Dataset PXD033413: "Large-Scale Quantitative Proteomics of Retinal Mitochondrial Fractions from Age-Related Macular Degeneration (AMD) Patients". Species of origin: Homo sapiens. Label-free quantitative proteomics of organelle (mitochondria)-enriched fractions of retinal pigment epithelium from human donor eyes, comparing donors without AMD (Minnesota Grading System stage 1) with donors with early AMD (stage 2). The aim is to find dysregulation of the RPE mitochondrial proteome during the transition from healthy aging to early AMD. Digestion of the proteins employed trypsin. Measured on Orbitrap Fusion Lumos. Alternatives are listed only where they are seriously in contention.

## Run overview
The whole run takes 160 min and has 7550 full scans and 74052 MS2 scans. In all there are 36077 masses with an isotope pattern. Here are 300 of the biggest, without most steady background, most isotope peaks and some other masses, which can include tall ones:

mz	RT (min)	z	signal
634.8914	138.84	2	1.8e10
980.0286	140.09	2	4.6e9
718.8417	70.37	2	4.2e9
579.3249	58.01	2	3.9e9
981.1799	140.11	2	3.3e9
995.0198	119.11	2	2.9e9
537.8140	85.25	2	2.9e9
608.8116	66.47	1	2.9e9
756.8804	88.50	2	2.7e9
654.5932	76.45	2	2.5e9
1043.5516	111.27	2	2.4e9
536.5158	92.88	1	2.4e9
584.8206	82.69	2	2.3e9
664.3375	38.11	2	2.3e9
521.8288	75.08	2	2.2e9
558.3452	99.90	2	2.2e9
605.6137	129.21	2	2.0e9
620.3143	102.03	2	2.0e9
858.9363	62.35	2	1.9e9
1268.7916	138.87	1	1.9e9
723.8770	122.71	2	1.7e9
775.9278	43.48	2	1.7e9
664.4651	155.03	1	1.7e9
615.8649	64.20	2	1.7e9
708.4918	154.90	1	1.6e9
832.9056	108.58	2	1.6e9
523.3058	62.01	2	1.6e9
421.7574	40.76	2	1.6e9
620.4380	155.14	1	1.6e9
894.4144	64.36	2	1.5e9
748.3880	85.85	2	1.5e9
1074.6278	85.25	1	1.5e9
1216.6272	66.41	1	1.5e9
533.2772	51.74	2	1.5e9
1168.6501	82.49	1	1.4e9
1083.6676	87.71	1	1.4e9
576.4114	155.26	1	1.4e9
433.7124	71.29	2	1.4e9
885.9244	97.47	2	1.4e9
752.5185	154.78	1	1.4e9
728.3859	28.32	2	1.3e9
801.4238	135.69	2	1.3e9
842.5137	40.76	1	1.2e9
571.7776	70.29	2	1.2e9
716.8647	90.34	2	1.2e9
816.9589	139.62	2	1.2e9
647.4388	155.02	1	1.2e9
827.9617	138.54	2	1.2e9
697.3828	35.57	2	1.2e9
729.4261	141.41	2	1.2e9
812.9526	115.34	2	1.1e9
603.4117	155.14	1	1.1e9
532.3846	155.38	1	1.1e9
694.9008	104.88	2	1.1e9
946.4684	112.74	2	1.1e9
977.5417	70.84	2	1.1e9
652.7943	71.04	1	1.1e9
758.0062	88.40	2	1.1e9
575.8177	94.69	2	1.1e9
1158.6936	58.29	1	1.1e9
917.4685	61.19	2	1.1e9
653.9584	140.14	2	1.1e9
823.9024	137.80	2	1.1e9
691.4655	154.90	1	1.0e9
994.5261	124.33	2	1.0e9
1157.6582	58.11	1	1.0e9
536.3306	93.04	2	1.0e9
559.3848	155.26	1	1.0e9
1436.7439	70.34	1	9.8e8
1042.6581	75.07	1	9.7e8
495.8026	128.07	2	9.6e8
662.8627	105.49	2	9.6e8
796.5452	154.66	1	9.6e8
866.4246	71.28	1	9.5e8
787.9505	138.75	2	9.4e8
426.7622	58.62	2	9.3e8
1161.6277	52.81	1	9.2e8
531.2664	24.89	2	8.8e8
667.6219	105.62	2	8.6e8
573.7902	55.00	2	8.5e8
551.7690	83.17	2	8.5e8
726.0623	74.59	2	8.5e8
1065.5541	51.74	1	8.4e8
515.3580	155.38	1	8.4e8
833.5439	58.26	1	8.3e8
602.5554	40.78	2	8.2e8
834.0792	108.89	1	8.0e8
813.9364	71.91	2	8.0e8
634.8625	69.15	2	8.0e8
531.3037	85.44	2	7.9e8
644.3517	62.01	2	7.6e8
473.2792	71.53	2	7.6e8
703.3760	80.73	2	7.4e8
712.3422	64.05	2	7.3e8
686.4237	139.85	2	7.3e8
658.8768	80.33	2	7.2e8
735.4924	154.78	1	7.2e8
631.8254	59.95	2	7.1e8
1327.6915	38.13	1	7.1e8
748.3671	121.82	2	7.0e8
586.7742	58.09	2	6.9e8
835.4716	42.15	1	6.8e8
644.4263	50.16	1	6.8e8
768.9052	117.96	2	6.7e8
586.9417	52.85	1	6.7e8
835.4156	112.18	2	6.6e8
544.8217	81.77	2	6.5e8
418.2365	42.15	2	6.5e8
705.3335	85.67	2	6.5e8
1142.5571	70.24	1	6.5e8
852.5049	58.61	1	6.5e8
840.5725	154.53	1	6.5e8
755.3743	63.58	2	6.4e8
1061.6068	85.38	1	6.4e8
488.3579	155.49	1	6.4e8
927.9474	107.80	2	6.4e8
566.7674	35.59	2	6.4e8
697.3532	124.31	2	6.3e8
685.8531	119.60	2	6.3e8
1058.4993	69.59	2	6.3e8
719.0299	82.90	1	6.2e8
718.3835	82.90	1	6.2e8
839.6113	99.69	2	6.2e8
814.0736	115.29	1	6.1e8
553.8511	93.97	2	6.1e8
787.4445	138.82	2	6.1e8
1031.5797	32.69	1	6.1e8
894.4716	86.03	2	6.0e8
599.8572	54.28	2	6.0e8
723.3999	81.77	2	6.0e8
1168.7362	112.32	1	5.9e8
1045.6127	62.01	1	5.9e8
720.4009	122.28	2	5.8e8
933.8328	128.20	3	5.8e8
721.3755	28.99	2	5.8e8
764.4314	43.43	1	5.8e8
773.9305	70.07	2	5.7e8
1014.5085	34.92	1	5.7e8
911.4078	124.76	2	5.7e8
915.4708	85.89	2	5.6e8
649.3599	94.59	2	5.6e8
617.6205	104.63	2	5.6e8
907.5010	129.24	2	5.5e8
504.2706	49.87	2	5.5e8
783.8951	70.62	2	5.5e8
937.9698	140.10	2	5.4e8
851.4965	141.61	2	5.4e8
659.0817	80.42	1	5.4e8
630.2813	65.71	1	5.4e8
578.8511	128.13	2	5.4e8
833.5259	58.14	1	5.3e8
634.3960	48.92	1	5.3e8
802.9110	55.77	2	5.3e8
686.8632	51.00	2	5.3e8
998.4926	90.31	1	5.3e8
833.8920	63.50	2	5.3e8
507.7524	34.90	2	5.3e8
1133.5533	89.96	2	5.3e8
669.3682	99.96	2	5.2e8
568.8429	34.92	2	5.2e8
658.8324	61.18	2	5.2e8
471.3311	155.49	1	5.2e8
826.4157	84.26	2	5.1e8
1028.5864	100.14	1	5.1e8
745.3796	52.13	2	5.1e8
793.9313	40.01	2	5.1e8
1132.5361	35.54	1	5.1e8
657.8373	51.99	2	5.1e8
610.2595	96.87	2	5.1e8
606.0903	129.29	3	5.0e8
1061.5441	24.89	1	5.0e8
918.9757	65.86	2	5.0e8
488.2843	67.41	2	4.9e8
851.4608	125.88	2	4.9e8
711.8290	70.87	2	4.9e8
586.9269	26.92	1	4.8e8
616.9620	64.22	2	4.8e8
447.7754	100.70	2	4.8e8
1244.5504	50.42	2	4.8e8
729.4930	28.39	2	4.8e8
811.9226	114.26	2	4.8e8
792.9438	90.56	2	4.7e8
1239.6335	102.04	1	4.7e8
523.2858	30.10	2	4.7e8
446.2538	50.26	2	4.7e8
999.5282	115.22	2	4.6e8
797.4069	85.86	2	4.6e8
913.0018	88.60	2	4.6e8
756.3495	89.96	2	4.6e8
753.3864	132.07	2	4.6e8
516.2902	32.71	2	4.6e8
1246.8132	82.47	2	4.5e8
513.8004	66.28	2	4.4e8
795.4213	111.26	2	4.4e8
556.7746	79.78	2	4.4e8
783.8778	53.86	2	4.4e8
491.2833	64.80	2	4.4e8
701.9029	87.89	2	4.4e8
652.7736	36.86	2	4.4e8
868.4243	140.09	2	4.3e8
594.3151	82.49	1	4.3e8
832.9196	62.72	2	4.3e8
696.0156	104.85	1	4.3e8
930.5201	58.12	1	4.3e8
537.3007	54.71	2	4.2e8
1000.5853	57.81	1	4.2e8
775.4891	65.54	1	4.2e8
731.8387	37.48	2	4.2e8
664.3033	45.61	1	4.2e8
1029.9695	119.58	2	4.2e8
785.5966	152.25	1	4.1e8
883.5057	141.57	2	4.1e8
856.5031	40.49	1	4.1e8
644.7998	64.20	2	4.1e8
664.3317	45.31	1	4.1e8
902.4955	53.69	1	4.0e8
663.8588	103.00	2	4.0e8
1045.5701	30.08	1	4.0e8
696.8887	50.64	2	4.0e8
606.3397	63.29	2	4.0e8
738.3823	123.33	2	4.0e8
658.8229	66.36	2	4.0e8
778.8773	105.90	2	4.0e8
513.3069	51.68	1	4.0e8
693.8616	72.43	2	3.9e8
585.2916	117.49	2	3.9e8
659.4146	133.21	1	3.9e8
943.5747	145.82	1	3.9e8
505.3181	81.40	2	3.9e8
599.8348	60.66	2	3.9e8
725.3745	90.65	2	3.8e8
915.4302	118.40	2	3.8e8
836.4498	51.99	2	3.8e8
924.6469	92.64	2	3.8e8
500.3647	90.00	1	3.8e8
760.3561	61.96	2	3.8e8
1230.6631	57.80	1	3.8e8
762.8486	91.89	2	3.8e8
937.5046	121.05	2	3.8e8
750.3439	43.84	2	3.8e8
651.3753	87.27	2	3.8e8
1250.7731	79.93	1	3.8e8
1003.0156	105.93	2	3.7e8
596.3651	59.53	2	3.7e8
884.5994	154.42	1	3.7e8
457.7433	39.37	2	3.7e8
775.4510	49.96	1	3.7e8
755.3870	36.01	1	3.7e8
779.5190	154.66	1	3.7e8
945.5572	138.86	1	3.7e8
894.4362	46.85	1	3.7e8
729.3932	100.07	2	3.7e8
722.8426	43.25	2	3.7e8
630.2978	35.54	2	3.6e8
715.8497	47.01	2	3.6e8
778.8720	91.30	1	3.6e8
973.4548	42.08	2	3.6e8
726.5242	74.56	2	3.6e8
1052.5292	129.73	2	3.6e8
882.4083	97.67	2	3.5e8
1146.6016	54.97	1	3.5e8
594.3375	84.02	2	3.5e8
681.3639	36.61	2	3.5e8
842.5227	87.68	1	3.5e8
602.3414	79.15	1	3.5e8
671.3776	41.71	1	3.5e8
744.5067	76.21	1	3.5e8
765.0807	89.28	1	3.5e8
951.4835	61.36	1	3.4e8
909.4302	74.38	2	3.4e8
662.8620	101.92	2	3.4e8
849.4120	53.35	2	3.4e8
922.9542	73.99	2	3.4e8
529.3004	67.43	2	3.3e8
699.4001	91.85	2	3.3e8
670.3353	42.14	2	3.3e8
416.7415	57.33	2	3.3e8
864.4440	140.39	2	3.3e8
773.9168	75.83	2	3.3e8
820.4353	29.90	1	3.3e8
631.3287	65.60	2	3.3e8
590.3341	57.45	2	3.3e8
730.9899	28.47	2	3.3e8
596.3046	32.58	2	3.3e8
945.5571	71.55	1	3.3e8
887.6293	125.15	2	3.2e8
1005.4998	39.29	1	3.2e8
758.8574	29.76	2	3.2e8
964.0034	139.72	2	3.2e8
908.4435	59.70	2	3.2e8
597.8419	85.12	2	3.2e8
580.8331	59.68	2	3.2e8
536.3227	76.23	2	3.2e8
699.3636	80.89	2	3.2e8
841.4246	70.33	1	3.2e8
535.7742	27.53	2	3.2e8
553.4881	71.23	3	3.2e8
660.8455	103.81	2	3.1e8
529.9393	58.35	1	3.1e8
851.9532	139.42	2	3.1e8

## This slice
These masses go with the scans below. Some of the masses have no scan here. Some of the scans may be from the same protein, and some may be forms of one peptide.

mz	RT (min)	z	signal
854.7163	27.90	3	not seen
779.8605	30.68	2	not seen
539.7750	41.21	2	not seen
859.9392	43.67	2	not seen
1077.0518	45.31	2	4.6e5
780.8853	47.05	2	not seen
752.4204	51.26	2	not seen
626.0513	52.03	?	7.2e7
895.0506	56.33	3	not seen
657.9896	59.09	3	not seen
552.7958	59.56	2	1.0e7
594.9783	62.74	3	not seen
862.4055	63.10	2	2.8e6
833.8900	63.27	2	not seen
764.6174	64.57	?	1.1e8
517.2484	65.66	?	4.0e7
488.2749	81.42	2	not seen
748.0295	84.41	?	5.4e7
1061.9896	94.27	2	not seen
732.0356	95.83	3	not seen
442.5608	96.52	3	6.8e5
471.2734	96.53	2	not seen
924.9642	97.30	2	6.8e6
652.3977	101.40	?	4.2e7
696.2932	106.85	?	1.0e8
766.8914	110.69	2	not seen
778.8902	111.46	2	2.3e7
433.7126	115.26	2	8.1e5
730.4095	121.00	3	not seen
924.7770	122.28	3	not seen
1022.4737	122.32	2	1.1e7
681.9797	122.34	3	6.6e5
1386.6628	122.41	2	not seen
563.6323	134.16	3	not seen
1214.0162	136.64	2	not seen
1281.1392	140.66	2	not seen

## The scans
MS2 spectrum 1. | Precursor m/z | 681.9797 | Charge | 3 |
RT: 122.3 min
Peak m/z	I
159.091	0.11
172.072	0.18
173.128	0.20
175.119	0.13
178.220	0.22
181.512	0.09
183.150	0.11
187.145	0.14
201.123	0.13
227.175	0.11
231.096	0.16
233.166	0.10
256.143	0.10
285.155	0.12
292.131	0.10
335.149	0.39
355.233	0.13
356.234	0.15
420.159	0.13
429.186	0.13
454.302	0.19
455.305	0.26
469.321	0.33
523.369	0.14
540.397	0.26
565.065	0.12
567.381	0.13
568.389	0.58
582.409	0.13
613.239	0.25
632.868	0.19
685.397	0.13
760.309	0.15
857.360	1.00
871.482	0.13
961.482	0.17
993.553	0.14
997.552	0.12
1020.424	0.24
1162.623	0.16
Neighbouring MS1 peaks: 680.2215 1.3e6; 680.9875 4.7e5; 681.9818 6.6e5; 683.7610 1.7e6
Plausible peptides: {"GNIFLTSYQYPFYDC(cam)R": "confident, 99%"}
Source protein: Plexin-B2 (PLXNB2, O15031)
Fragment matches:
857.360 → y6
335.149 → y2
613.239 → y4
1020.424 → y7
172.072 → b2
760.309 → y5
175.119 → y1
429.186 → y6 2+
285.155 → b3

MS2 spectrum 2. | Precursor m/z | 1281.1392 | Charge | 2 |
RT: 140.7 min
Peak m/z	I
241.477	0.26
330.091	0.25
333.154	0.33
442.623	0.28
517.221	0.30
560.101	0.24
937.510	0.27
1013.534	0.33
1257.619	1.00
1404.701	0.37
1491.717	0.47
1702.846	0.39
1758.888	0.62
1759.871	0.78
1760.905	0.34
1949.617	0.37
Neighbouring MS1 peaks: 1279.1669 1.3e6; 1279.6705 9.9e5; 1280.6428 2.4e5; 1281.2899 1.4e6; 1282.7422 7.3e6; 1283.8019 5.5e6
Plausible peptides: {"QFGMAPGIGPISFPEAQEGLMGIGR at M+1": "fairly confident, 90%"}
Source protein: Mitochondrial inner membrane m-AAA protease component paraplegin (SPG7, Q9UQ90)
Fragment matches:
1257.619 → y12
1758.888 → y17
1491.717 → y14
1404.701 → y13
333.154 → b3
1013.534 → y20 2+
517.221 → b5-H2O

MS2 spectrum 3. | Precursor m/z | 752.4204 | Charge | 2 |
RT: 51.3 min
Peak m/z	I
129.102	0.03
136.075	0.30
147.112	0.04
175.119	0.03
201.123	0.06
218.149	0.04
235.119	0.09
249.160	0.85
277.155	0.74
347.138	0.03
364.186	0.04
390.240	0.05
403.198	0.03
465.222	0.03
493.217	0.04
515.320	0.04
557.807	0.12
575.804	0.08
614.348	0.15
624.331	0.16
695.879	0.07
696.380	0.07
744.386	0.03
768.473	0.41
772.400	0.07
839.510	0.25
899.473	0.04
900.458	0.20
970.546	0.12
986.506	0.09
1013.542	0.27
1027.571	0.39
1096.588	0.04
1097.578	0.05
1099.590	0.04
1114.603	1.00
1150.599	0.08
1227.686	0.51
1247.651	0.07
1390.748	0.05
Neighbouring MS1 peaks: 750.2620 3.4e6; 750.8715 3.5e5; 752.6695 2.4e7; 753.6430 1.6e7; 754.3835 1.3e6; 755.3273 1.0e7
Plausible peptides: {"IYISGMAPRPSLAK": "confident, 99%"}
Source protein: Vitronectin (VTN, P04004)
Fragment matches:
1114.603 → y11
249.160 → a2
277.155 → b2
1227.686 → y12
768.473 → y7
1027.571 → y10
136.075 → Imm-Y
839.510 → y8
614.348 → y12 2+
970.546 → y9
557.807 → y11 2+
696.380 → y13 2+ isotope
695.879 → y13 2+
201.123 → y2-NH3
390.240 → b3
1390.748 → y13
1097.578 → y11-NH3
515.320 → y5
218.149 → y2
1096.588 → y11-H2O
147.112 → y1
364.186 → int YIS
347.138 → int SGMA
129.102 → y1-H2O

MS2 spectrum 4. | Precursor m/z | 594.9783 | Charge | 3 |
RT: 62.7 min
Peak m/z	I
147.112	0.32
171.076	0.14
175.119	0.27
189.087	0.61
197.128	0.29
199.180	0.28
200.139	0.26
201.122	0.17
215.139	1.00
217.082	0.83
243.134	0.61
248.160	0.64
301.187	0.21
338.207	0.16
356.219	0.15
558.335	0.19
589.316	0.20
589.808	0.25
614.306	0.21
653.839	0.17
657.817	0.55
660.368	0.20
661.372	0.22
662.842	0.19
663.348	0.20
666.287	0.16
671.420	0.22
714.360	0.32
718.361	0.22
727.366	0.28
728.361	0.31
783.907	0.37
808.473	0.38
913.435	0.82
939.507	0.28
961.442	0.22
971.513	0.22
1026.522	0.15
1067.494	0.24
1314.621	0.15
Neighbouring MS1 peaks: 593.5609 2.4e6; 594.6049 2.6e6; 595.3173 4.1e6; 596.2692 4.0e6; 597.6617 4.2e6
Plausible peptides: {"ELILSSNIGQHDLDTK": "confident, 99%"}
Source protein: Translation initiation factor IF-3, mitochondrial (MTIF3, Q9H2K0)
Fragment matches:
215.139 → a2
217.082 → int DT
913.435 → y8
248.160 → y2
189.087 → int DT-CO
243.134 → b2
657.817 → y12 2+
147.112 → y1
714.360 → y13 2+
728.361 → y6
614.306 → y11 2+
201.122 → int LS
338.207 → b3-H2O
1314.621 → y12
1026.522 → y9
356.219 → b3

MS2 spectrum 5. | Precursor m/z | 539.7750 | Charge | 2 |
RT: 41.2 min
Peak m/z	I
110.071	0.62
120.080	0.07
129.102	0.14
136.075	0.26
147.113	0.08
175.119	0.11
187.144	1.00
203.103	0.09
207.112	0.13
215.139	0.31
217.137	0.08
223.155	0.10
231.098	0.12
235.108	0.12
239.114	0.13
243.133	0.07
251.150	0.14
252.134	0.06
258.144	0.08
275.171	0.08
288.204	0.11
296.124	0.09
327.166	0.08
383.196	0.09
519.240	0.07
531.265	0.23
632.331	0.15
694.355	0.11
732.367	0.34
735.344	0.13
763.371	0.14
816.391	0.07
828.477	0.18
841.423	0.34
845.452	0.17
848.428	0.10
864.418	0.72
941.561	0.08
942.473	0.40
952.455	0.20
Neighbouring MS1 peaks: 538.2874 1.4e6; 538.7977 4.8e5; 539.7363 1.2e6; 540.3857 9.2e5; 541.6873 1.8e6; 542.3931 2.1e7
Plausible peptides: {"TITMLDEQK": "confident, 99%"}
Source protein: Synaptosomal-associated protein 23 (SNAP23, O00161)
Fragment matches:
187.144 → a2
864.418 → y7
215.139 → b2
531.265 → parent-NH3 2+
632.331 → y5
763.371 → y6
129.102 → y1-H2O
258.144 → y2-NH3
147.113 → y1
275.171 → y2
519.240 → y4

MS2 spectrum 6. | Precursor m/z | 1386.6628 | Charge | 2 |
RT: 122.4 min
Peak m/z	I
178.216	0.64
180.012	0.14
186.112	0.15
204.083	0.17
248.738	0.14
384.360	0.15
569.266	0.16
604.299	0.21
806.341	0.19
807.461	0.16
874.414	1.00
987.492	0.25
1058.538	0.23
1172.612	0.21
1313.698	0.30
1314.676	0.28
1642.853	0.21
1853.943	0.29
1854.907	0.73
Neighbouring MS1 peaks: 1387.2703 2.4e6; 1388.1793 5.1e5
Plausible peptides: {"NISDGFDGIPDNVDAALALPAHSYSGR": "fairly confident, 90%"}
Source protein: Vitronectin (VTN, P04004)
Fragment matches:
874.414 → y8
1313.698 → y13
1853.943 → y18
987.492 → y9
1058.538 → y10
806.341 → b8
569.266 → y5

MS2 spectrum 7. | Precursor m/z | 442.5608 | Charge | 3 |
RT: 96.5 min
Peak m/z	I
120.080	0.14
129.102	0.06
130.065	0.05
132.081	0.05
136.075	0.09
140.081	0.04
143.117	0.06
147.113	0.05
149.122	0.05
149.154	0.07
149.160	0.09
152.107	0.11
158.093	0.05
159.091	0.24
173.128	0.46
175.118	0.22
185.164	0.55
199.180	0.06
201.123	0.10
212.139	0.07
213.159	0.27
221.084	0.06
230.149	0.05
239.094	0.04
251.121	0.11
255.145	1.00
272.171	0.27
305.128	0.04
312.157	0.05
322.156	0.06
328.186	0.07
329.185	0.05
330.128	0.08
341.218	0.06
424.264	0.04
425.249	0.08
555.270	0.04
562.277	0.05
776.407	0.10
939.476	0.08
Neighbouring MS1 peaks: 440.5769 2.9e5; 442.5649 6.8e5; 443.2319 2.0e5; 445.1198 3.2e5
Plausible peptides: {"SLWYTLHFMK": "confident, 98%"}
Source protein: GATOR2 complex protein MIOS (MIOS, Q9NXC5)
Fragment matches:
173.128 → a2
159.091 → Imm-W
120.080 → Imm-F
201.123 → b2
776.407 → y6
136.075 → Imm-Y
939.476 → y7
129.102 → y1-H2O
562.277 → y4
147.113 → y1

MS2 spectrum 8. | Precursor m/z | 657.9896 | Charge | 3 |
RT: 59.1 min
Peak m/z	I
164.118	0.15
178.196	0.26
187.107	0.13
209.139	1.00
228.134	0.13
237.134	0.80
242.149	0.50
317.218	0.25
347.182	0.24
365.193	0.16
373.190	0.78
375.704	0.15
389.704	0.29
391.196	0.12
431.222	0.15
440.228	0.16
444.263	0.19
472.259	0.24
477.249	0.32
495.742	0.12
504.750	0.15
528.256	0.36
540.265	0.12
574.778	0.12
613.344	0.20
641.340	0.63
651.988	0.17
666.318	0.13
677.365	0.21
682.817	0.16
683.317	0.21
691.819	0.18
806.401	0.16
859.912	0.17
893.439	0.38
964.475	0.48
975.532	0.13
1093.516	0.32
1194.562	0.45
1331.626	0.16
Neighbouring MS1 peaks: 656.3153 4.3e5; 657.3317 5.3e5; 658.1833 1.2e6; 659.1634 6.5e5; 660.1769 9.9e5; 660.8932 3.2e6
Plausible peptides: {"HVQYIHTEASESLC(cam)GLK": "confident, 99%"}
Source protein: Metalloproteinase inhibitor 3 (TIMP3, P35625)
Fragment matches:
209.139 → a2
237.134 → b2
641.340 → b5
964.475 → y9
1194.562 → y11
893.439 → y8
528.256 → b4
1093.516 → y10
477.249 → y4
389.704 → b6 2+
317.218 → y3
347.182 → b3-H2O
683.317 → b12-H2O 2+ isotope
677.365 → y6
613.344 → a5
691.819 → b12 2+
651.988 → parent-H2O 3+
859.912 → y15-NH3 2+
682.817 → b12-H2O 2+
365.193 → b3
1331.626 → y12
806.401 → y7
440.228 → b7 2+
504.750 → b8 2+
431.222 → b7-H2O 2+
228.134 → int VQ
666.318 → y12 2+
540.265 → b9 2+
495.742 → b8-H2O 2+
391.196 → int VQY
574.778 → b10-H2O 2+

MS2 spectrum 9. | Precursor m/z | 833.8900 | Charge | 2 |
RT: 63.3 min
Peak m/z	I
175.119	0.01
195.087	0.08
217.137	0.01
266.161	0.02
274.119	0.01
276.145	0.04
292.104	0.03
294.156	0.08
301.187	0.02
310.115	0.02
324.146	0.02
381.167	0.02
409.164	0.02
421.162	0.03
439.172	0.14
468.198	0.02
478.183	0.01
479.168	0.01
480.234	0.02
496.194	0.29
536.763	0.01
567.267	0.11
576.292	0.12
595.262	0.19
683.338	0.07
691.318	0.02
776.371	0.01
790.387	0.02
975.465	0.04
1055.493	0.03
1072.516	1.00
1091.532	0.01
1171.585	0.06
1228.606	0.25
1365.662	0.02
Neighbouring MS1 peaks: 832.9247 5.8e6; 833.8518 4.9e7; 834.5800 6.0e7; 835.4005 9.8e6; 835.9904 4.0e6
Plausible peptides: {"DWHGVPGQVDAAMAGR": "confident, 99%"}
Source protein: Vitronectin (VTN, P04004)
Fragment matches:
1072.516 → y11
496.194 → b4
1228.606 → y13
595.262 → b5
439.172 → b3
576.292 → y6
567.267 → a5
294.156 → int HGV
195.087 → int HG
683.338 → y14 2+
1171.585 → y12
975.465 → y10
421.162 → b3-H2O
1055.493 → y11-NH3
381.167 → int WHG
691.318 → y7
790.387 → y8
324.146 → int WH
1365.662 → y14
468.198 → a4
480.234 → int WHGV
536.763 → y11 2+
175.119 → y1
274.119 → a2
478.183 → b4-H2O
776.371 → y15 2+

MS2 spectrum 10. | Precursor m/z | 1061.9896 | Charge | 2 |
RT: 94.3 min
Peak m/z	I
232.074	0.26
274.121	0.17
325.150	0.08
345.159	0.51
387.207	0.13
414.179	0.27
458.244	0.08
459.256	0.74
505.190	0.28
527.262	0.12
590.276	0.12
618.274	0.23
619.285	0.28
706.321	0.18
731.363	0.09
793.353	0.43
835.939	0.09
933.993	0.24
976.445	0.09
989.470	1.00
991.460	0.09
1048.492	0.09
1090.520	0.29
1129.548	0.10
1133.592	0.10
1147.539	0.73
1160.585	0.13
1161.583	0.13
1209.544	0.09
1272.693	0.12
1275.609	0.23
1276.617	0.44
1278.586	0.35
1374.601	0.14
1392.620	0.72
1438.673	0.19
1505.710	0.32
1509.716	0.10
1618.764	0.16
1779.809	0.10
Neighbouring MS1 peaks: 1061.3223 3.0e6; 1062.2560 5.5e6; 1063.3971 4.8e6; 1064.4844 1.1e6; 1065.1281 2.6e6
Plausible peptides: {"C(cam)ALC(cam)LINMGTPVSSC(cam)PGGTK": "confident, 99%"}
Source protein: GATOR2 complex protein MIOS (MIOS, Q9NXC5)
Fragment matches:
989.470 → y10
459.256 → y5
1147.539 → y12
1392.620 → y14
345.159 → b3
793.353 → y8
1278.586 → y13
1505.710 → y15
1090.520 → y11
619.285 → y6
505.190 → b4
232.074 → b2
618.274 → b5
706.321 → y7
274.121 → int LC(cam)
1374.601 → y14-H2O
387.207 → int LC(cam)L
590.276 → a5
1129.548 → y12-H2O
976.445 → b8
731.363 → b6
458.244 → int ALC(cam)L

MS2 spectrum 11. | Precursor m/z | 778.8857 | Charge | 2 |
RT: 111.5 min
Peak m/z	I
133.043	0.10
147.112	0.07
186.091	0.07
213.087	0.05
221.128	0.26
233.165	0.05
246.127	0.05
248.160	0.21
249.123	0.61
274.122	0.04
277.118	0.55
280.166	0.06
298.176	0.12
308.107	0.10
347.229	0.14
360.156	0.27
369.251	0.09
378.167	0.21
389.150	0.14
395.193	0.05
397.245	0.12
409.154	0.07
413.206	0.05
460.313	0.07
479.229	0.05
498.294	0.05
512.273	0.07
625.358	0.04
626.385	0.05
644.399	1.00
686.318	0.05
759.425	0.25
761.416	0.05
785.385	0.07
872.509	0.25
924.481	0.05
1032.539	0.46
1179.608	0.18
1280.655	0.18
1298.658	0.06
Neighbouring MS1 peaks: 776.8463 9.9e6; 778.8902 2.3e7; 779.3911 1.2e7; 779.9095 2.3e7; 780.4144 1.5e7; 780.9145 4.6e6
Plausible peptides: {"FETFC(cam)LDPSLVTK": "confident, 99%"}
Source protein: Signal recognition particle subunit SRP68 (SRP68, Q9UHB9)
Fragment matches:
644.399 → y6
249.123 → a2
277.118 → b2
1032.539 → y9
360.156 → b3-H2O
759.425 → y7
872.509 → y8
248.160 → y2
378.167 → b3
1280.655 → y11
1179.608 → y10
389.150 → int C(cam)LD
347.229 → y3
298.176 → int PSL
397.245 → int PSLV
133.043 → Imm-C(cam)
308.107 → int FC(cam)
147.112 → y1
409.154 → int TFC(cam)
460.313 → y4
280.166 → int PSL-H2O
246.127 → int C(cam)L-CO
626.385 → y6-H2O
413.206 → int LDPS
498.294 → int PSLVT
213.087 → int DP
274.122 → int C(cam)L

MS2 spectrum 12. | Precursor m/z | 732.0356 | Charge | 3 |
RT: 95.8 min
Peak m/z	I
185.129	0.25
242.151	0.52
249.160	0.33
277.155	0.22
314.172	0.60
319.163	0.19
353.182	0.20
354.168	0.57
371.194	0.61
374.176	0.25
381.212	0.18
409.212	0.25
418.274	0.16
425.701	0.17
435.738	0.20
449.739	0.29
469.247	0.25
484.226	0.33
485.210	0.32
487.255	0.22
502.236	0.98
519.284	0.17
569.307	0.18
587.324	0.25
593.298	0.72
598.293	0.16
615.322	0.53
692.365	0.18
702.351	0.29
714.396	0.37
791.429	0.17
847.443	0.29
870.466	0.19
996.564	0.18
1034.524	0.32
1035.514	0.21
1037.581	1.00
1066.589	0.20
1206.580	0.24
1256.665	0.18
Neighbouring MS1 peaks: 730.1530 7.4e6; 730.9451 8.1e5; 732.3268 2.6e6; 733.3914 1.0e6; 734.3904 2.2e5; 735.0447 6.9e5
Plausible peptides: {"YLLHFSHYVNEVVPDSFK": "fairly confident, 90%"}
Source protein: DnaJ homolog subfamily C member 16 (DNAJC16, Q9Y2G8)
Fragment matches:
593.298 → y5
249.160 → a2
1034.524 → y9
449.739 → b7 2+
702.351 → b11 2+
277.155 → b2
692.365 → y6
381.212 → y3
791.429 → y7

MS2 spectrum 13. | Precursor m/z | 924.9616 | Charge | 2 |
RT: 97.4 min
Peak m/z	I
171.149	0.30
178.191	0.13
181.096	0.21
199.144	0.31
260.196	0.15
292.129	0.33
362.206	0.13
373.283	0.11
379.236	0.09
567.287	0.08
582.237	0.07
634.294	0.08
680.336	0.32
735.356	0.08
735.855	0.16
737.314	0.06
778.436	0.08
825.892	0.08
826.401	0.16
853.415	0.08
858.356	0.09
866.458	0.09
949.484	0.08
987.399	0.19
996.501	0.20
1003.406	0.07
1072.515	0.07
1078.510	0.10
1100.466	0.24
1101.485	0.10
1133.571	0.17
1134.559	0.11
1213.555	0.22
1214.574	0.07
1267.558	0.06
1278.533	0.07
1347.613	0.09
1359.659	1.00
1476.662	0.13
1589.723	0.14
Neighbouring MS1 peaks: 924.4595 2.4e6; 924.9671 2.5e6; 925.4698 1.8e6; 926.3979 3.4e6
Plausible peptides: {"VVYQPEHMSFEELLK": "confident, 99%"}
Source protein: Mitochondrial peptide methionine sulfoxide reductase (MSRA, Q9UJ68)
Fragment matches:
1359.659 → y11
292.129 → int YQ
680.336 → y11 2+
199.144 → b2
171.149 → a2
996.501 → y8
1133.571 → y9
735.855 → y12-NH3 2+
826.401 → y13 2+ isotope
260.196 → y2
1589.723 → b13
362.206 → b3
1476.662 → b12
373.283 → y3
1347.613 → b11
825.892 → y13 2+
778.436 → y6
567.287 → y9 2+
735.356 → y12-H2O 2+
853.415 → b7
582.237 → int PEHMS

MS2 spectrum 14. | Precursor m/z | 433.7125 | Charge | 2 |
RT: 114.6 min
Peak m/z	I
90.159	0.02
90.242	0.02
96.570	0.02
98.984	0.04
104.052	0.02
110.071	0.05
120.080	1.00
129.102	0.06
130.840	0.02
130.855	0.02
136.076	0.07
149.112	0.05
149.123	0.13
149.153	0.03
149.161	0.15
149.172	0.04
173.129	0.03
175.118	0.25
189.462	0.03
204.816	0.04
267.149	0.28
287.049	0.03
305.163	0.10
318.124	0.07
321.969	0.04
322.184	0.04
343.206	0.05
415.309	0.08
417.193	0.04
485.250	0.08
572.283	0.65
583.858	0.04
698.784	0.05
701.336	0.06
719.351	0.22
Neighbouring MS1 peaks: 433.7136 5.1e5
Plausible peptides: no reliable match

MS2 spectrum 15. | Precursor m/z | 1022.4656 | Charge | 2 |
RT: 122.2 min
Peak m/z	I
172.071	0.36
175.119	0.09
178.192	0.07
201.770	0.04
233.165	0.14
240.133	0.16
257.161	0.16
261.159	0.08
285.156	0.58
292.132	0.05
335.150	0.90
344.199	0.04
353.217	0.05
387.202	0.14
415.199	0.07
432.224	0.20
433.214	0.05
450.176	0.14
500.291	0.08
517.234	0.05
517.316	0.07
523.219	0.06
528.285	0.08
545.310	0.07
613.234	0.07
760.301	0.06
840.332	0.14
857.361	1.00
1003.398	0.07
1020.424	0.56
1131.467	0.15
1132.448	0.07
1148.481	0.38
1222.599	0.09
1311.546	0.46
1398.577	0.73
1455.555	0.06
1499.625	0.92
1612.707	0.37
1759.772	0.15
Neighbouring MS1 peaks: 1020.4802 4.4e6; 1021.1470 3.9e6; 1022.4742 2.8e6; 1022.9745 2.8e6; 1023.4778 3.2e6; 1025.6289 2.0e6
The same neutral mass as scan 1, in a different charge state and at about the same time. The peaks in common include scan 1's b2, b3, y1, y2, y4, y5, y6 and y7.
Plausible peptides: {"GNIFLTSYQYPFYDC(cam)R": "confident, 99%"}
Source protein: Plexin-B2 (PLXNB2, O15031)
Fragment matches:
857.361 → y6
1499.625 → y11
335.150 → y2
1398.577 → y10
285.156 → b3
1020.424 → y7
1311.546 → y9
1148.481 → y8
1612.707 → y12
172.071 → b2
432.224 → b4
257.161 → a3
1759.772 → y13
840.332 → y6-NH3
450.176 → y3
233.165 → int IF-CO
175.119 → y1
261.159 → int IF
528.285 → b5-NH3
545.310 → b5
1003.398 → y7-NH3
415.199 → b4-NH3
517.316 → a5
613.234 → y4
523.219 → int PFYD
760.301 → y5

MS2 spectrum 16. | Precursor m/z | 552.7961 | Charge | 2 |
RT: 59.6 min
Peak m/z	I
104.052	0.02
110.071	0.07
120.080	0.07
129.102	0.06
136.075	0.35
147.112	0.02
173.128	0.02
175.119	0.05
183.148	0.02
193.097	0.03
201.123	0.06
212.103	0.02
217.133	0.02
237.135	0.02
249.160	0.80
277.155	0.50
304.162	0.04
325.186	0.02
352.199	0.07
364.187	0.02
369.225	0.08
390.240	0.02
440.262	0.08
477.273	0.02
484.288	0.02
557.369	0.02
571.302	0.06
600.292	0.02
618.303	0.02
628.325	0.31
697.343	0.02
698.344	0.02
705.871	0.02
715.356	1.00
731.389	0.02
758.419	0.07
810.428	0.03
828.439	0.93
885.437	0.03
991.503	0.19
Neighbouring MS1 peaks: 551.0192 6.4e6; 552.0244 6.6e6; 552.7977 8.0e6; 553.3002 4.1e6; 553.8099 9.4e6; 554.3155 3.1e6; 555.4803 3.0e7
Compared with scan 3, the neutral mass is about 399.25 Da lighter. Shared peaks include that scan's b2 and b3. Shifted by that mass: scan 3's y7 to 369.225 (y3 here), y8 to 440.262 (y4 here), y9 to 571.302 (y5 here), y10 to 628.325 (y6 here), y11 to 715.356 (y7 here).
Plausible peptides: {"IYISGMAPRP": "confident, 99%"}
Source protein: Vitronectin (VTN, P04004)
Fragment matches:
715.356 → y7
828.439 → y8
249.160 → a2
277.155 → b2
136.075 → Imm-Y
628.325 → y6
991.503 → y9
369.225 → y3
440.262 → y4
352.199 → y3-NH3
201.123 → int IS
571.302 → y5
810.428 → y8-H2O
364.187 → int YIS
173.128 → int IS-CO
390.240 → b3
697.343 → y7-H2O
104.052 → Imm-M
477.273 → b4

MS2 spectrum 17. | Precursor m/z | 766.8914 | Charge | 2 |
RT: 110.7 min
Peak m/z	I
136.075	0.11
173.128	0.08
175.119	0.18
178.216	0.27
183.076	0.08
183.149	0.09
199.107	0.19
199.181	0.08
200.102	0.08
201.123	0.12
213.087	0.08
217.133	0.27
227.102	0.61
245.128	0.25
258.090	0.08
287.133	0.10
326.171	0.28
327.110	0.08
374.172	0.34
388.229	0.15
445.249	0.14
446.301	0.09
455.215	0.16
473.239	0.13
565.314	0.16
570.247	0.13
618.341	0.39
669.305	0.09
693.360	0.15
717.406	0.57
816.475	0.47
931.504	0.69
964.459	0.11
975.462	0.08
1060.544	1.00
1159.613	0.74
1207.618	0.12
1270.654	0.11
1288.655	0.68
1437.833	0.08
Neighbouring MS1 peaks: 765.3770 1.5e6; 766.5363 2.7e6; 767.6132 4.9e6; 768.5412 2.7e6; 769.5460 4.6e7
Plausible peptides: {"FPEVEDVVMVNVR": "confident, 99%"}
Source protein: Eukaryotic translation initiation factor 2 subunit 1 (EIF2S1, P05198)
Fragment matches:
1060.544 → y9
1159.613 → y10
931.504 → y8
1288.655 → y11
227.102 → int PE
717.406 → y6
816.475 → y7
618.341 → y5
374.172 → b3
326.171 → int PEV
217.133 → a2
245.128 → b2
199.107 → int PE-CO
175.119 → y1
455.215 → int PEVE
388.229 → y3
693.360 → y12 2+
473.239 → b4
1270.654 → y11-H2O
669.305 → int PEVEDV

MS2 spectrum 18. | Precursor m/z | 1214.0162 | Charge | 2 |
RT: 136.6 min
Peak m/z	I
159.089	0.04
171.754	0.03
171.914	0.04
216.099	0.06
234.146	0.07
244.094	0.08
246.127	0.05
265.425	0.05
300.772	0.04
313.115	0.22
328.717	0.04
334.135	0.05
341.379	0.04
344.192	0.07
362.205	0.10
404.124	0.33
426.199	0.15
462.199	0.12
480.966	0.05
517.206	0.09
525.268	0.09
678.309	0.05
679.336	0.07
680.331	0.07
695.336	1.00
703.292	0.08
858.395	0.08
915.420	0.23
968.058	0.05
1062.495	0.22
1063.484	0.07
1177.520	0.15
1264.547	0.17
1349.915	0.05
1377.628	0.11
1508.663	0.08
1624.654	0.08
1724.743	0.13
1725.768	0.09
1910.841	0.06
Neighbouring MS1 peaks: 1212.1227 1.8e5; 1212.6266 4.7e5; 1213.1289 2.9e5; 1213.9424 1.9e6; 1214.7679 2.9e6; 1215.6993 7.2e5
Plausible peptides: {"NEC(cam)LWTDMLSN(deam)FGYP(ox)GYQSK": "confident, 98%"}
Source protein: Metalloproteinase inhibitor 3 (TIMP3, P35625)
Fragment matches:
695.336 → y6
404.124 → b3
915.420 → y8
1062.495 → y9
1264.547 → y11
1177.520 → y10
1724.743 → y15
462.199 → int P(ox)GYQ
1377.628 → y12
362.205 → y3
517.206 → b4
525.268 → y4
1508.663 → y13
703.292 → b5
858.395 → y7
244.094 → b2
234.146 → y2
344.192 → y3-H2O
1910.841 → y16
216.099 → a2
678.309 → y6-NH3
159.089 → Imm-W

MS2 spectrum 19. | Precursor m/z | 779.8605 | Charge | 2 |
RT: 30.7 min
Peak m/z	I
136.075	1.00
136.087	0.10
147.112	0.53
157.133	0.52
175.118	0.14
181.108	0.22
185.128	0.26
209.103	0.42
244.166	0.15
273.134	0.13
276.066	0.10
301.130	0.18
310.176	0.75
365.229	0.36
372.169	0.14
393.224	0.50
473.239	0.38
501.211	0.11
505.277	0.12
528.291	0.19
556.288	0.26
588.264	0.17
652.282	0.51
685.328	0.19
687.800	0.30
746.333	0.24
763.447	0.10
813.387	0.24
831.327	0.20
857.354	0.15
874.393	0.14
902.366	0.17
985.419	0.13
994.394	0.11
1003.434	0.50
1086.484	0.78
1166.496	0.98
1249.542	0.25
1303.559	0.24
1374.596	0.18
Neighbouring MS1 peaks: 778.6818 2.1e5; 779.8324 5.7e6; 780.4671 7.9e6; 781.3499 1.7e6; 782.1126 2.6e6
Plausible peptides: {"AIAHYEQSADYYK": "confident, 99%"}
Source protein: Alpha-soluble NSF attachment protein (NAPA, P54920) (or a close relative)
Fragment matches:
136.075 → Imm-Y
1166.496 → y9
1086.484 → b10
310.176 → y2
147.112 → y1
157.133 → a2
652.282 → y10 2+
393.224 → b4
1003.434 → y8
209.103 → int AH
473.239 → y3
365.229 → a4
687.800 → y11 2+
556.288 → b5
185.128 → b2
1249.542 → b11
1303.559 → y10
746.333 → y6
813.387 → b7
181.108 → int AH-CO
685.328 → b6
528.291 → a5
301.130 → int HY
1374.596 → y11
588.264 → y4
372.169 → int AHY
874.393 → y7
985.419 → y8-H2O
273.134 → int HY-CO
501.211 → int AHYE

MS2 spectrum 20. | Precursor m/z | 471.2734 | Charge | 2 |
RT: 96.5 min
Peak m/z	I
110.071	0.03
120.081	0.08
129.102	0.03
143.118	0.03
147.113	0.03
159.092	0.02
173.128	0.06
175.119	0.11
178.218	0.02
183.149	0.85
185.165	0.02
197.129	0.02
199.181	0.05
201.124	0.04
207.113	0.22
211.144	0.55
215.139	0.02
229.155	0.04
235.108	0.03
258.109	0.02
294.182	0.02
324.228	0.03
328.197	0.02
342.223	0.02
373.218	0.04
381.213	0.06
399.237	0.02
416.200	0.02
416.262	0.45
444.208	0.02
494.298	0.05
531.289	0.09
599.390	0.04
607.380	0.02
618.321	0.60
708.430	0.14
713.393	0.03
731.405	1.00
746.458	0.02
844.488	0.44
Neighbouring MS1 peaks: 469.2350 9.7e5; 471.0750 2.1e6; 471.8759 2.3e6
Plausible peptides: not identified

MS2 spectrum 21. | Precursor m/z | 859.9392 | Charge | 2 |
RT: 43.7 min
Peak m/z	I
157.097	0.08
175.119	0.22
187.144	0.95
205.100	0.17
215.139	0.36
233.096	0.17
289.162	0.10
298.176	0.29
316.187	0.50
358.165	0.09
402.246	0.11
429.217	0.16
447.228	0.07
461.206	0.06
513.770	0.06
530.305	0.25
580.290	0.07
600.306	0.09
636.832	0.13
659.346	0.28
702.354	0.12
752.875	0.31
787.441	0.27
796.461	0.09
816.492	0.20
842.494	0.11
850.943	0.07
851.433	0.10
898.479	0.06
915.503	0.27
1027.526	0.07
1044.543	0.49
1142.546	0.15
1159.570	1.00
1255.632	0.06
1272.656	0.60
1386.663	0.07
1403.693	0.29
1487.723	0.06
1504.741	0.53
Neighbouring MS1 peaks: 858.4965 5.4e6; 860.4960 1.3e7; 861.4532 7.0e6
Compared with scan 5, the neutral mass is about 640.33 Da heavier. Shared peaks include that scan's b2. Moved by the same mass: that scan's y1 to 787.441 (y6 here), y2 to 915.503 (y7 here), y4 to 1159.570 (y9 here), y5 to 1272.656 (y10 here), y6 to 1403.693 (y11 here).
Plausible peptides: {"TITMLDEQKEQLNR": "confident, 99%"}
Source protein: Synaptosomal-associated protein 23 (SNAP23, O00161)
Fragment matches:
1159.570 → y9
187.144 → a2
1272.656 → y10
1504.741 → y12
316.187 → b3
1044.543 → y8
215.139 → b2
752.875 → y12 2+
298.176 → b3-H2O
1403.693 → y11
659.346 → y5
787.441 → y6
915.503 → y7
530.305 → y4
175.119 → y1
233.096 → int TM
205.100 → int TM-CO
429.217 → b4-H2O
1142.546 → y9-NH3
636.832 → y10 2+
702.354 → y11 2+
402.246 → y3
851.433 → parent-NH3 2+
289.162 → y2
850.943 → parent-H2O 2+
447.228 → b4
1027.526 → y8-NH3
580.290 → y9 2+
1386.663 → y11-NH3
898.479 → y7-NH3
1487.723 → y12-NH3
461.206 → int TMLD
1255.632 → y10-NH3
513.770 → y8-H2O 2+

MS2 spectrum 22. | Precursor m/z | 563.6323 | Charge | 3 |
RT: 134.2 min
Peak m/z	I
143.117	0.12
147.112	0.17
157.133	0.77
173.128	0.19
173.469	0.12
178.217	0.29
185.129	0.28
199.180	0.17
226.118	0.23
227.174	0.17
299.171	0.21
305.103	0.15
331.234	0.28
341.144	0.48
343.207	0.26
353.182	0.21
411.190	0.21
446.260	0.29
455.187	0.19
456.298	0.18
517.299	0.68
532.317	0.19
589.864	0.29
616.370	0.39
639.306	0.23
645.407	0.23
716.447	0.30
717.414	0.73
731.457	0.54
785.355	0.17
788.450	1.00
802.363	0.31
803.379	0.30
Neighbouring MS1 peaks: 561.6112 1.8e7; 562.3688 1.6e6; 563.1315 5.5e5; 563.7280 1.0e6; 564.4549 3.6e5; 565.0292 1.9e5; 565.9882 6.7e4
Plausible peptides: {"ALNPQDYVATVADALK": "confident, 99%"}
Source protein: Solute carrier family 12 member 9 (SLC12A9, Q9BXP2)
Fragment matches:
788.450 → y8
157.133 → a2
717.414 → y7
517.299 → y5
341.144 → int PQD
616.370 → y6
802.363 → b7
446.260 → y4
185.129 → b2
331.234 → y3
226.118 → int PQ
639.306 → b6
299.171 → b3
455.187 → int NPQD
785.355 → b7-NH3
147.112 → y1

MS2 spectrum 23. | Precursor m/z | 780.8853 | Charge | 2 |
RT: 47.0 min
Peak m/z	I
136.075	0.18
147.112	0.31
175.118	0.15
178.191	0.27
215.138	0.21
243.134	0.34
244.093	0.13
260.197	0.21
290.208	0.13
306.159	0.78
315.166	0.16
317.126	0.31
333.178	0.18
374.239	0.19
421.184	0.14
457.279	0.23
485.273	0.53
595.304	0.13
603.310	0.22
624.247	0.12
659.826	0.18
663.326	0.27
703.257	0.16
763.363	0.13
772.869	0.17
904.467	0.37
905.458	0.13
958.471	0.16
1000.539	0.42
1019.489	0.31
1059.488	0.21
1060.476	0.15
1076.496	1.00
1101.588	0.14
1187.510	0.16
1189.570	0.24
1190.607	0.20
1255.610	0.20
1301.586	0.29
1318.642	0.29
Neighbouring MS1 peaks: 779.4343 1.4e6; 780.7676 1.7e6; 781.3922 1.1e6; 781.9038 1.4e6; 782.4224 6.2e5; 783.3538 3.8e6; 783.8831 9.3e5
Plausible peptides: {"IEEGLDQINKDMR": "confident, 99%"}
Source protein: Synaptosomal-associated protein 23 (SNAP23, O00161)
Fragment matches:
306.159 → y2
904.467 → y7
243.134 → b2
1019.489 → y8
1318.642 → y11
663.326 → y5
215.138 → a2
1255.610 → b11
659.826 → y11 2+
175.118 → y1
421.184 → y3
595.304 → y10 2+

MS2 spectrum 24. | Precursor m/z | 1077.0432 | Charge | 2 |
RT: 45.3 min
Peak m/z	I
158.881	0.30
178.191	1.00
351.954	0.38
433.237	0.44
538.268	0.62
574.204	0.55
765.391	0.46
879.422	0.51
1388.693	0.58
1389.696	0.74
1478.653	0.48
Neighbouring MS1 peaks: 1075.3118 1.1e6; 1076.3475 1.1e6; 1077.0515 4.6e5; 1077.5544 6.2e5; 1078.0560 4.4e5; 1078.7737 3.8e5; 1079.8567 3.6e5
Plausible peptides: {"ATVHEQVGGPSLTSDLQAQSK": "tentative, 60%"}
Source protein: Vitronectin (VTN, P04004), if the peptide is right
Fragment matches:
1389.696 → y14 isotope
538.268 → b5
1388.693 → y14
879.422 → b9
765.391 → b7
433.237 → y4

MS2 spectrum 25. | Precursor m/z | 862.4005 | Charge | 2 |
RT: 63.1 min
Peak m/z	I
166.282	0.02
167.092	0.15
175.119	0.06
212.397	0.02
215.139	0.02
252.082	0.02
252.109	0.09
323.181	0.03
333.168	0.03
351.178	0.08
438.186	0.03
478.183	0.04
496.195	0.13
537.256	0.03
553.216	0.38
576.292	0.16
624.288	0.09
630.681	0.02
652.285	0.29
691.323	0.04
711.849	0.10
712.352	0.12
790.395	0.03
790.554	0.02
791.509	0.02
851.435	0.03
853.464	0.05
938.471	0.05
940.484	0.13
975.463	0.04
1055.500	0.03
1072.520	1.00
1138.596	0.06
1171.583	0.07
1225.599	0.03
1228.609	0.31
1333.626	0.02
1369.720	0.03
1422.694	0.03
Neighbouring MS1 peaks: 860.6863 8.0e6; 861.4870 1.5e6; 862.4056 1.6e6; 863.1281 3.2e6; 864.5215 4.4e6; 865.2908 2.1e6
Compared with scan 9, this peptide measures about 57.02 Da heavier. The peaks in common include scan 9's y1, y6, y7, y8, y10, y11, y12 and y13. Shifted by that mass, divided by the ion's charge: that scan's b3 to 496.195, b4 to 553.216, b5 to 652.285, y14 to 1422.694, y14 2+ to 711.849.
Plausible peptides: {"DWH(cam)GVPGQVDAAMAGR": "leaning, 75%"}
Source protein: Vitronectin (VTN, P04004), if the peptide is right
Fragment matches:
1072.520 → y11
553.216 → b4
1228.609 → y13
652.285 → b5
576.292 → y6
496.195 → b3
712.352 → y14 2+ isotope
711.849 → y14 2+
252.109 → int H(cam)G
624.288 → a5
351.178 → int H(cam)GV
1171.583 → y12
175.119 → y1
478.183 → b3-H2O
691.323 → y7
975.463 → y10
537.256 → int WH(cam)GV
790.395 → y8
438.186 → int WH(cam)G
1422.694 → y14
1055.500 → y11-NH3

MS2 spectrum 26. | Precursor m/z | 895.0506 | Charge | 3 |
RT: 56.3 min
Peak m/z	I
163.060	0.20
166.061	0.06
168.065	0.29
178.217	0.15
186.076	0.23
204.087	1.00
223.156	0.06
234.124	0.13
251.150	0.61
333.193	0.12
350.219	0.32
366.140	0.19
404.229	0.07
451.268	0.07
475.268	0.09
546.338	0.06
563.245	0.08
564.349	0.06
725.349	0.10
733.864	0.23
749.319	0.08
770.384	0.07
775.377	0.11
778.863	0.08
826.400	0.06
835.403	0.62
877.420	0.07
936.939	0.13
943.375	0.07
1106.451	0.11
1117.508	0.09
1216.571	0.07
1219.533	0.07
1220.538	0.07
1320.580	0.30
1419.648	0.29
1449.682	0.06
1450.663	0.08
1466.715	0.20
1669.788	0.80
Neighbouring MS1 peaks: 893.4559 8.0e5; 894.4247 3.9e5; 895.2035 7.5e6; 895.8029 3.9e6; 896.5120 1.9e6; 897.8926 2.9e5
Plausible peptides: {"LHVTLYN(HexNAc2Hex5)C(cam)SFGR": "fairly confident, 90%"}
Source protein: Plexin-B2 (PLXNB2, O15031)
Fragment matches:
204.087 → HexNAc
1669.788 → Y1
835.403 → Y1 2+
251.150 → b2
350.219 → b3
168.065 → HexNAc-2H2O
733.864 → Y0 2+
186.076 → HexNAc-H2O
1466.715 → Y0
366.140 → HexHexNAc
936.939 → Y2 2+
1117.508 → y9
1216.571 → y10
451.268 → b4
223.156 → a2
564.349 → b5
546.338 → b5-H2O

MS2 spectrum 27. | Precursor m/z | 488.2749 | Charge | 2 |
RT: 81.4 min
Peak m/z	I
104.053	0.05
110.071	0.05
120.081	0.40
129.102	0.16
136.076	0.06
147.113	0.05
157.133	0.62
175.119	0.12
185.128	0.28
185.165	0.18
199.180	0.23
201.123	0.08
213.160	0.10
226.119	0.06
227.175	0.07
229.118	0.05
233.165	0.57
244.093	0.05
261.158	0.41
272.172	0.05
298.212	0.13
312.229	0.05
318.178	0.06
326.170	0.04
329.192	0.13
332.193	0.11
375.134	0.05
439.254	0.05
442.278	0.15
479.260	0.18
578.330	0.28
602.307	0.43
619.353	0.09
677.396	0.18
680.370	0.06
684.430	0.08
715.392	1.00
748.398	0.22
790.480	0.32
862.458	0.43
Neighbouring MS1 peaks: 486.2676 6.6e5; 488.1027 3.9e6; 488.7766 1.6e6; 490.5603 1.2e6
Plausible peptides: {"IFLC(cam)LGPR": "confident, 99%"}
Source protein: Solute carrier family 12 member 9 (SLC12A9, Q9BXP2)
Fragment matches:
715.392 → y6
233.165 → a2
862.458 → y7
602.307 → y5
261.158 → b2
120.081 → Imm-F
442.278 → y4
329.192 → y3
175.119 → y1
272.172 → y2
Another precursor seems to contribute: AILVVFANK (2+, m/z 487.80): y1 147.113, b2 185.128, b3 298.212, y3 332.193, y4 479.260, y5 578.330, y6 677.396, y7 790.480

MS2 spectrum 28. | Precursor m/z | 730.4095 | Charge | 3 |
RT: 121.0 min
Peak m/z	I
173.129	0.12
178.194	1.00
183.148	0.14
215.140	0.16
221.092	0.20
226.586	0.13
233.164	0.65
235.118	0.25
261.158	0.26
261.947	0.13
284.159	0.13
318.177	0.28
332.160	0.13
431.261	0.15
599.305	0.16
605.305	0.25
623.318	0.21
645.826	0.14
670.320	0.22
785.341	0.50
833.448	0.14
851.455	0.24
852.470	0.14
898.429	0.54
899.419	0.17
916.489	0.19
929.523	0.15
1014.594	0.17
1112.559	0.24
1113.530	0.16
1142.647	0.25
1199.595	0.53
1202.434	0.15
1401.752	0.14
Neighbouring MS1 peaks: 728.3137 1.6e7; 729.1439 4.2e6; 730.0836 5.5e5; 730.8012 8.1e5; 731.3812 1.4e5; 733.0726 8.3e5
Plausible peptides: {"PHISSTPLTIQDELLILGNK": "fairly confident, 90%"}
Source protein: PH domain leucine-rich repeat-containing protein phosphatase 2 (PHLPP2, Q6ZVD8)
Fragment matches:
318.177 → y3
261.158 → y2
1142.647 → y10
605.305 → b6-H2O
235.118 → b2
623.318 → b6
916.489 → b9-H2O
1014.594 → y9
431.261 → y4
833.448 → b8
645.826 → b12 2+

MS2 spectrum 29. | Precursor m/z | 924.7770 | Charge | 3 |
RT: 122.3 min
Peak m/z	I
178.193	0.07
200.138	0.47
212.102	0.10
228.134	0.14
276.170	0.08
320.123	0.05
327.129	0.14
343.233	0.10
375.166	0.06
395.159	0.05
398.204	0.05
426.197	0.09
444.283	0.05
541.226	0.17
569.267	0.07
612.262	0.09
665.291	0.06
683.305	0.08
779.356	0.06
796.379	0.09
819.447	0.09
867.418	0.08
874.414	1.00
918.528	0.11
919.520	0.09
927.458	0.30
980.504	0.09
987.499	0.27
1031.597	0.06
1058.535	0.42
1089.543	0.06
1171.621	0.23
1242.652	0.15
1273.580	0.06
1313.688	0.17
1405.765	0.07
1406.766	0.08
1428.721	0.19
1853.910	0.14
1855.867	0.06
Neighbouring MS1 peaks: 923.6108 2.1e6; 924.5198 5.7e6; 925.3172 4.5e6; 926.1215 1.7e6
The same neutral mass as scan 6, in a different charge state and at about the same time. Shared peaks include that scan's y5, y8, y9, y10, y13 and y18.
Plausible peptides: {"NISDGFDGIPDNVDAALALPAHSYSGR": "fairly confident, 90%"}
Source protein: Vitronectin (VTN, P04004)
Fragment matches:
874.414 → y8
200.138 → a2
1058.535 → y10
927.458 → y18 2+
987.499 → y9
1171.621 → y11
1428.721 → y14
1313.688 → y13
541.226 → int PDNVD
1242.652 → y12
327.129 → int PDN
228.134 → b2
1853.910 → y18
612.262 → int PDNVDA
426.197 → int PDNV
569.267 → y5
320.123 → int DGF
Another precursor seems to contribute: FKPSYVHSFGLTPNYIVFVETPVK (3+, m/z 923.82): b2 276.170, y3 343.233, y4 444.283, y8 918.528, y12 1405.765

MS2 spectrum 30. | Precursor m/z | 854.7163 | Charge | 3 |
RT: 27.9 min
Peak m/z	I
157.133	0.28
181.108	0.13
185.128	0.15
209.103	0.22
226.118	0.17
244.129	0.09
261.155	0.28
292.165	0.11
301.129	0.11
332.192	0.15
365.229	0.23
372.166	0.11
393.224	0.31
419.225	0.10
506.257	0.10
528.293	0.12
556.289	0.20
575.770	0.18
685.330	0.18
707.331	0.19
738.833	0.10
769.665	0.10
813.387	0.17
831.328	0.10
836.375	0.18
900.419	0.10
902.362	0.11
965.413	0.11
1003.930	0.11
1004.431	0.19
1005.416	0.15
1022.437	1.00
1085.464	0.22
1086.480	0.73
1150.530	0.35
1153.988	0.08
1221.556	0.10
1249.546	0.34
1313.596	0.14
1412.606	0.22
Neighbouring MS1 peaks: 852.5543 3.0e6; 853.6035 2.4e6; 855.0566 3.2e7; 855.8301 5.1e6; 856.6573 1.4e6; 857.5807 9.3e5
Compared with scan 19, this peptide measures about 1003.42 Da heavier. The peaks in common include scan 19's b2, b4, b5, b6, b7, b10 and b11. Shifted by that mass, divided by the ion's charge: that scan's y1 to 1150.530 (y11 here), y2 to 1313.596 (y12 here), y10 2+ to 1153.988 (y20 2+ here).
Plausible peptides: {"AIAHYEQSADYYKGEESNSSANK": "confident, 99%"}
Source protein: Alpha-soluble NSF attachment protein (NAPA, P54920) (or a close relative)
Fragment matches:
1022.437 → y10
1086.480 → b10
1150.530 → y11
1249.546 → b11
393.224 → b4
157.133 → a2
261.155 → y2
365.229 → a4
1412.606 → b12
209.103 → int AH
1085.464 → y19 2+
556.289 → b5
1004.431 → y10-H2O
707.331 → y7
575.770 → y11 2+
685.330 → b6
836.375 → y8
813.387 → b7
1005.416 → y10-NH3
185.128 → b2
332.192 → y3
1313.596 → y12
181.108 → int AH-CO
528.293 → a5
292.165 → int YK
372.166 → int AHY
1003.930 → y18 2+
965.413 → y9
301.129 → int HY
738.833 → y13 2+
769.665 → y20 3+
900.419 → b8
506.257 → y5
419.225 → y4
1221.556 → a11
244.129 → y2-NH3
1153.988 → y20 2+

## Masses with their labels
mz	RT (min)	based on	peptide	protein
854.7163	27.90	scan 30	AIAHYEQSADYYKGEESNSSANK	NAPA (or a close relative)
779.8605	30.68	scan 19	AIAHYEQSADYYK	NAPA (or a close relative)
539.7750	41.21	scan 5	TITMLDEQK	SNAP23
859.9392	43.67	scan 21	TITMLDEQKEQLNR	SNAP23
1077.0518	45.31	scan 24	ATVHEQVGGPSLTSDLQAQSK (uncertain)	VTN, if the peptide is right
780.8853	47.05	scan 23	IEEGLDQINKDMR	SNAP23
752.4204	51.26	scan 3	IYISGMAPRPSLAK	VTN
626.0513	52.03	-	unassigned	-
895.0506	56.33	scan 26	LHVTLYN(HexNAc2Hex5)C(cam)SFGR	PLXNB2
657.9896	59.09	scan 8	HVQYIHTEASESLC(cam)GLK	TIMP3
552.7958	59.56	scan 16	IYISGMAPRP	VTN
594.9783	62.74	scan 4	ELILSSNIGQHDLDTK	MTIF3
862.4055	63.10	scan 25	DWH(cam)GVPGQVDAAMAGR (uncertain)	VTN, if the peptide is right
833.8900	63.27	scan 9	DWHGVPGQVDAAMAGR	VTN
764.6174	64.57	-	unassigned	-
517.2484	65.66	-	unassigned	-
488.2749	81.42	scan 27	IFLC(cam)LGPR	SLC12A9
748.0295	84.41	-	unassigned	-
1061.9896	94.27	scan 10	C(cam)ALC(cam)LINMGTPVSSC(cam)PGGTK	MIOS
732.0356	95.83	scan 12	YLLHFSHYVNEVVPDSFK	DNAJC16
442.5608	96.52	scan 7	SLWYTLHFMK	MIOS
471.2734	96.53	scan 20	unassigned	-
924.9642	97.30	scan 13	VVYQPEHMSFEELLK	MSRA
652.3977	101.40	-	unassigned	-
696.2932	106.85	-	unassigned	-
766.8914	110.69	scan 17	FPEVEDVVMVNVR	EIF2S1
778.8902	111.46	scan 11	FETFC(cam)LDPSLVTK	SRP68
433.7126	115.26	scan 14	unassigned	-
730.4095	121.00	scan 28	PHISSTPLTIQDELLILGNK	PHLPP2
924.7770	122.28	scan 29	NISDGFDGIPDNVDAALALPAHSYSGR	VTN
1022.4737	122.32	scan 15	GNIFLTSYQYPFYDC(cam)R	PLXNB2
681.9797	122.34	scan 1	GNIFLTSYQYPFYDC(cam)R	PLXNB2
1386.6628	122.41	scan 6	NISDGFDGIPDNVDAALALPAHSYSGR	VTN
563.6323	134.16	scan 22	ALNPQDYVATVADALK	SLC12A9
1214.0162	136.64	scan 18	NEC(cam)LWTDMLSN(deam)FGYP(ox)GYQSK	TIMP3
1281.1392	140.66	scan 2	QFGMAPGIGPISFPEAQEGLMGIGR at M+1	SPG7

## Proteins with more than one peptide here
- Scans 1, 15 and 26: 2 peptides of Plexin-B2 (PLXNB2, O15031). These scans cover residues 601-616 and 753-764 of its 1838 residues.
- Scans 3, 6, 9, 16 and 29: 4 peptides of Vitronectin (VTN, P04004). These scans cover residues 242-268 and 338-367 of its 478 residues. Scans 24 and 25 may belong here too.
- Scans 5, 21 and 23: 3 peptides of Synaptosomal-associated protein 23 (SNAP23, O00161). These scans cover residues 41-67 of its 211 residues.
- Scans 7 and 10: 2 peptides of GATOR2 complex protein MIOS (MIOS, Q9NXC5). These scans cover residues 425-434 and 785-804 of its 875 residues.
- Scans 8 and 18: 2 peptides of Metalloproteinase inhibitor 3 (TIMP3, P35625). These scans cover residues 78-94 and 161-180 of its 211 residues.
- Scans 19 and 30: 2 peptides of Alpha-soluble NSF attachment protein (NAPA, P54920). These scans cover residues 141-163 of its 295 residues. Each could also come from a close relative.
- Scans 22 and 27: 2 peptides of Solute carrier family 12 member 9 (SLC12A9, Q9BXP2). These scans cover residues 677-692 and 768-775 of its 914 residues.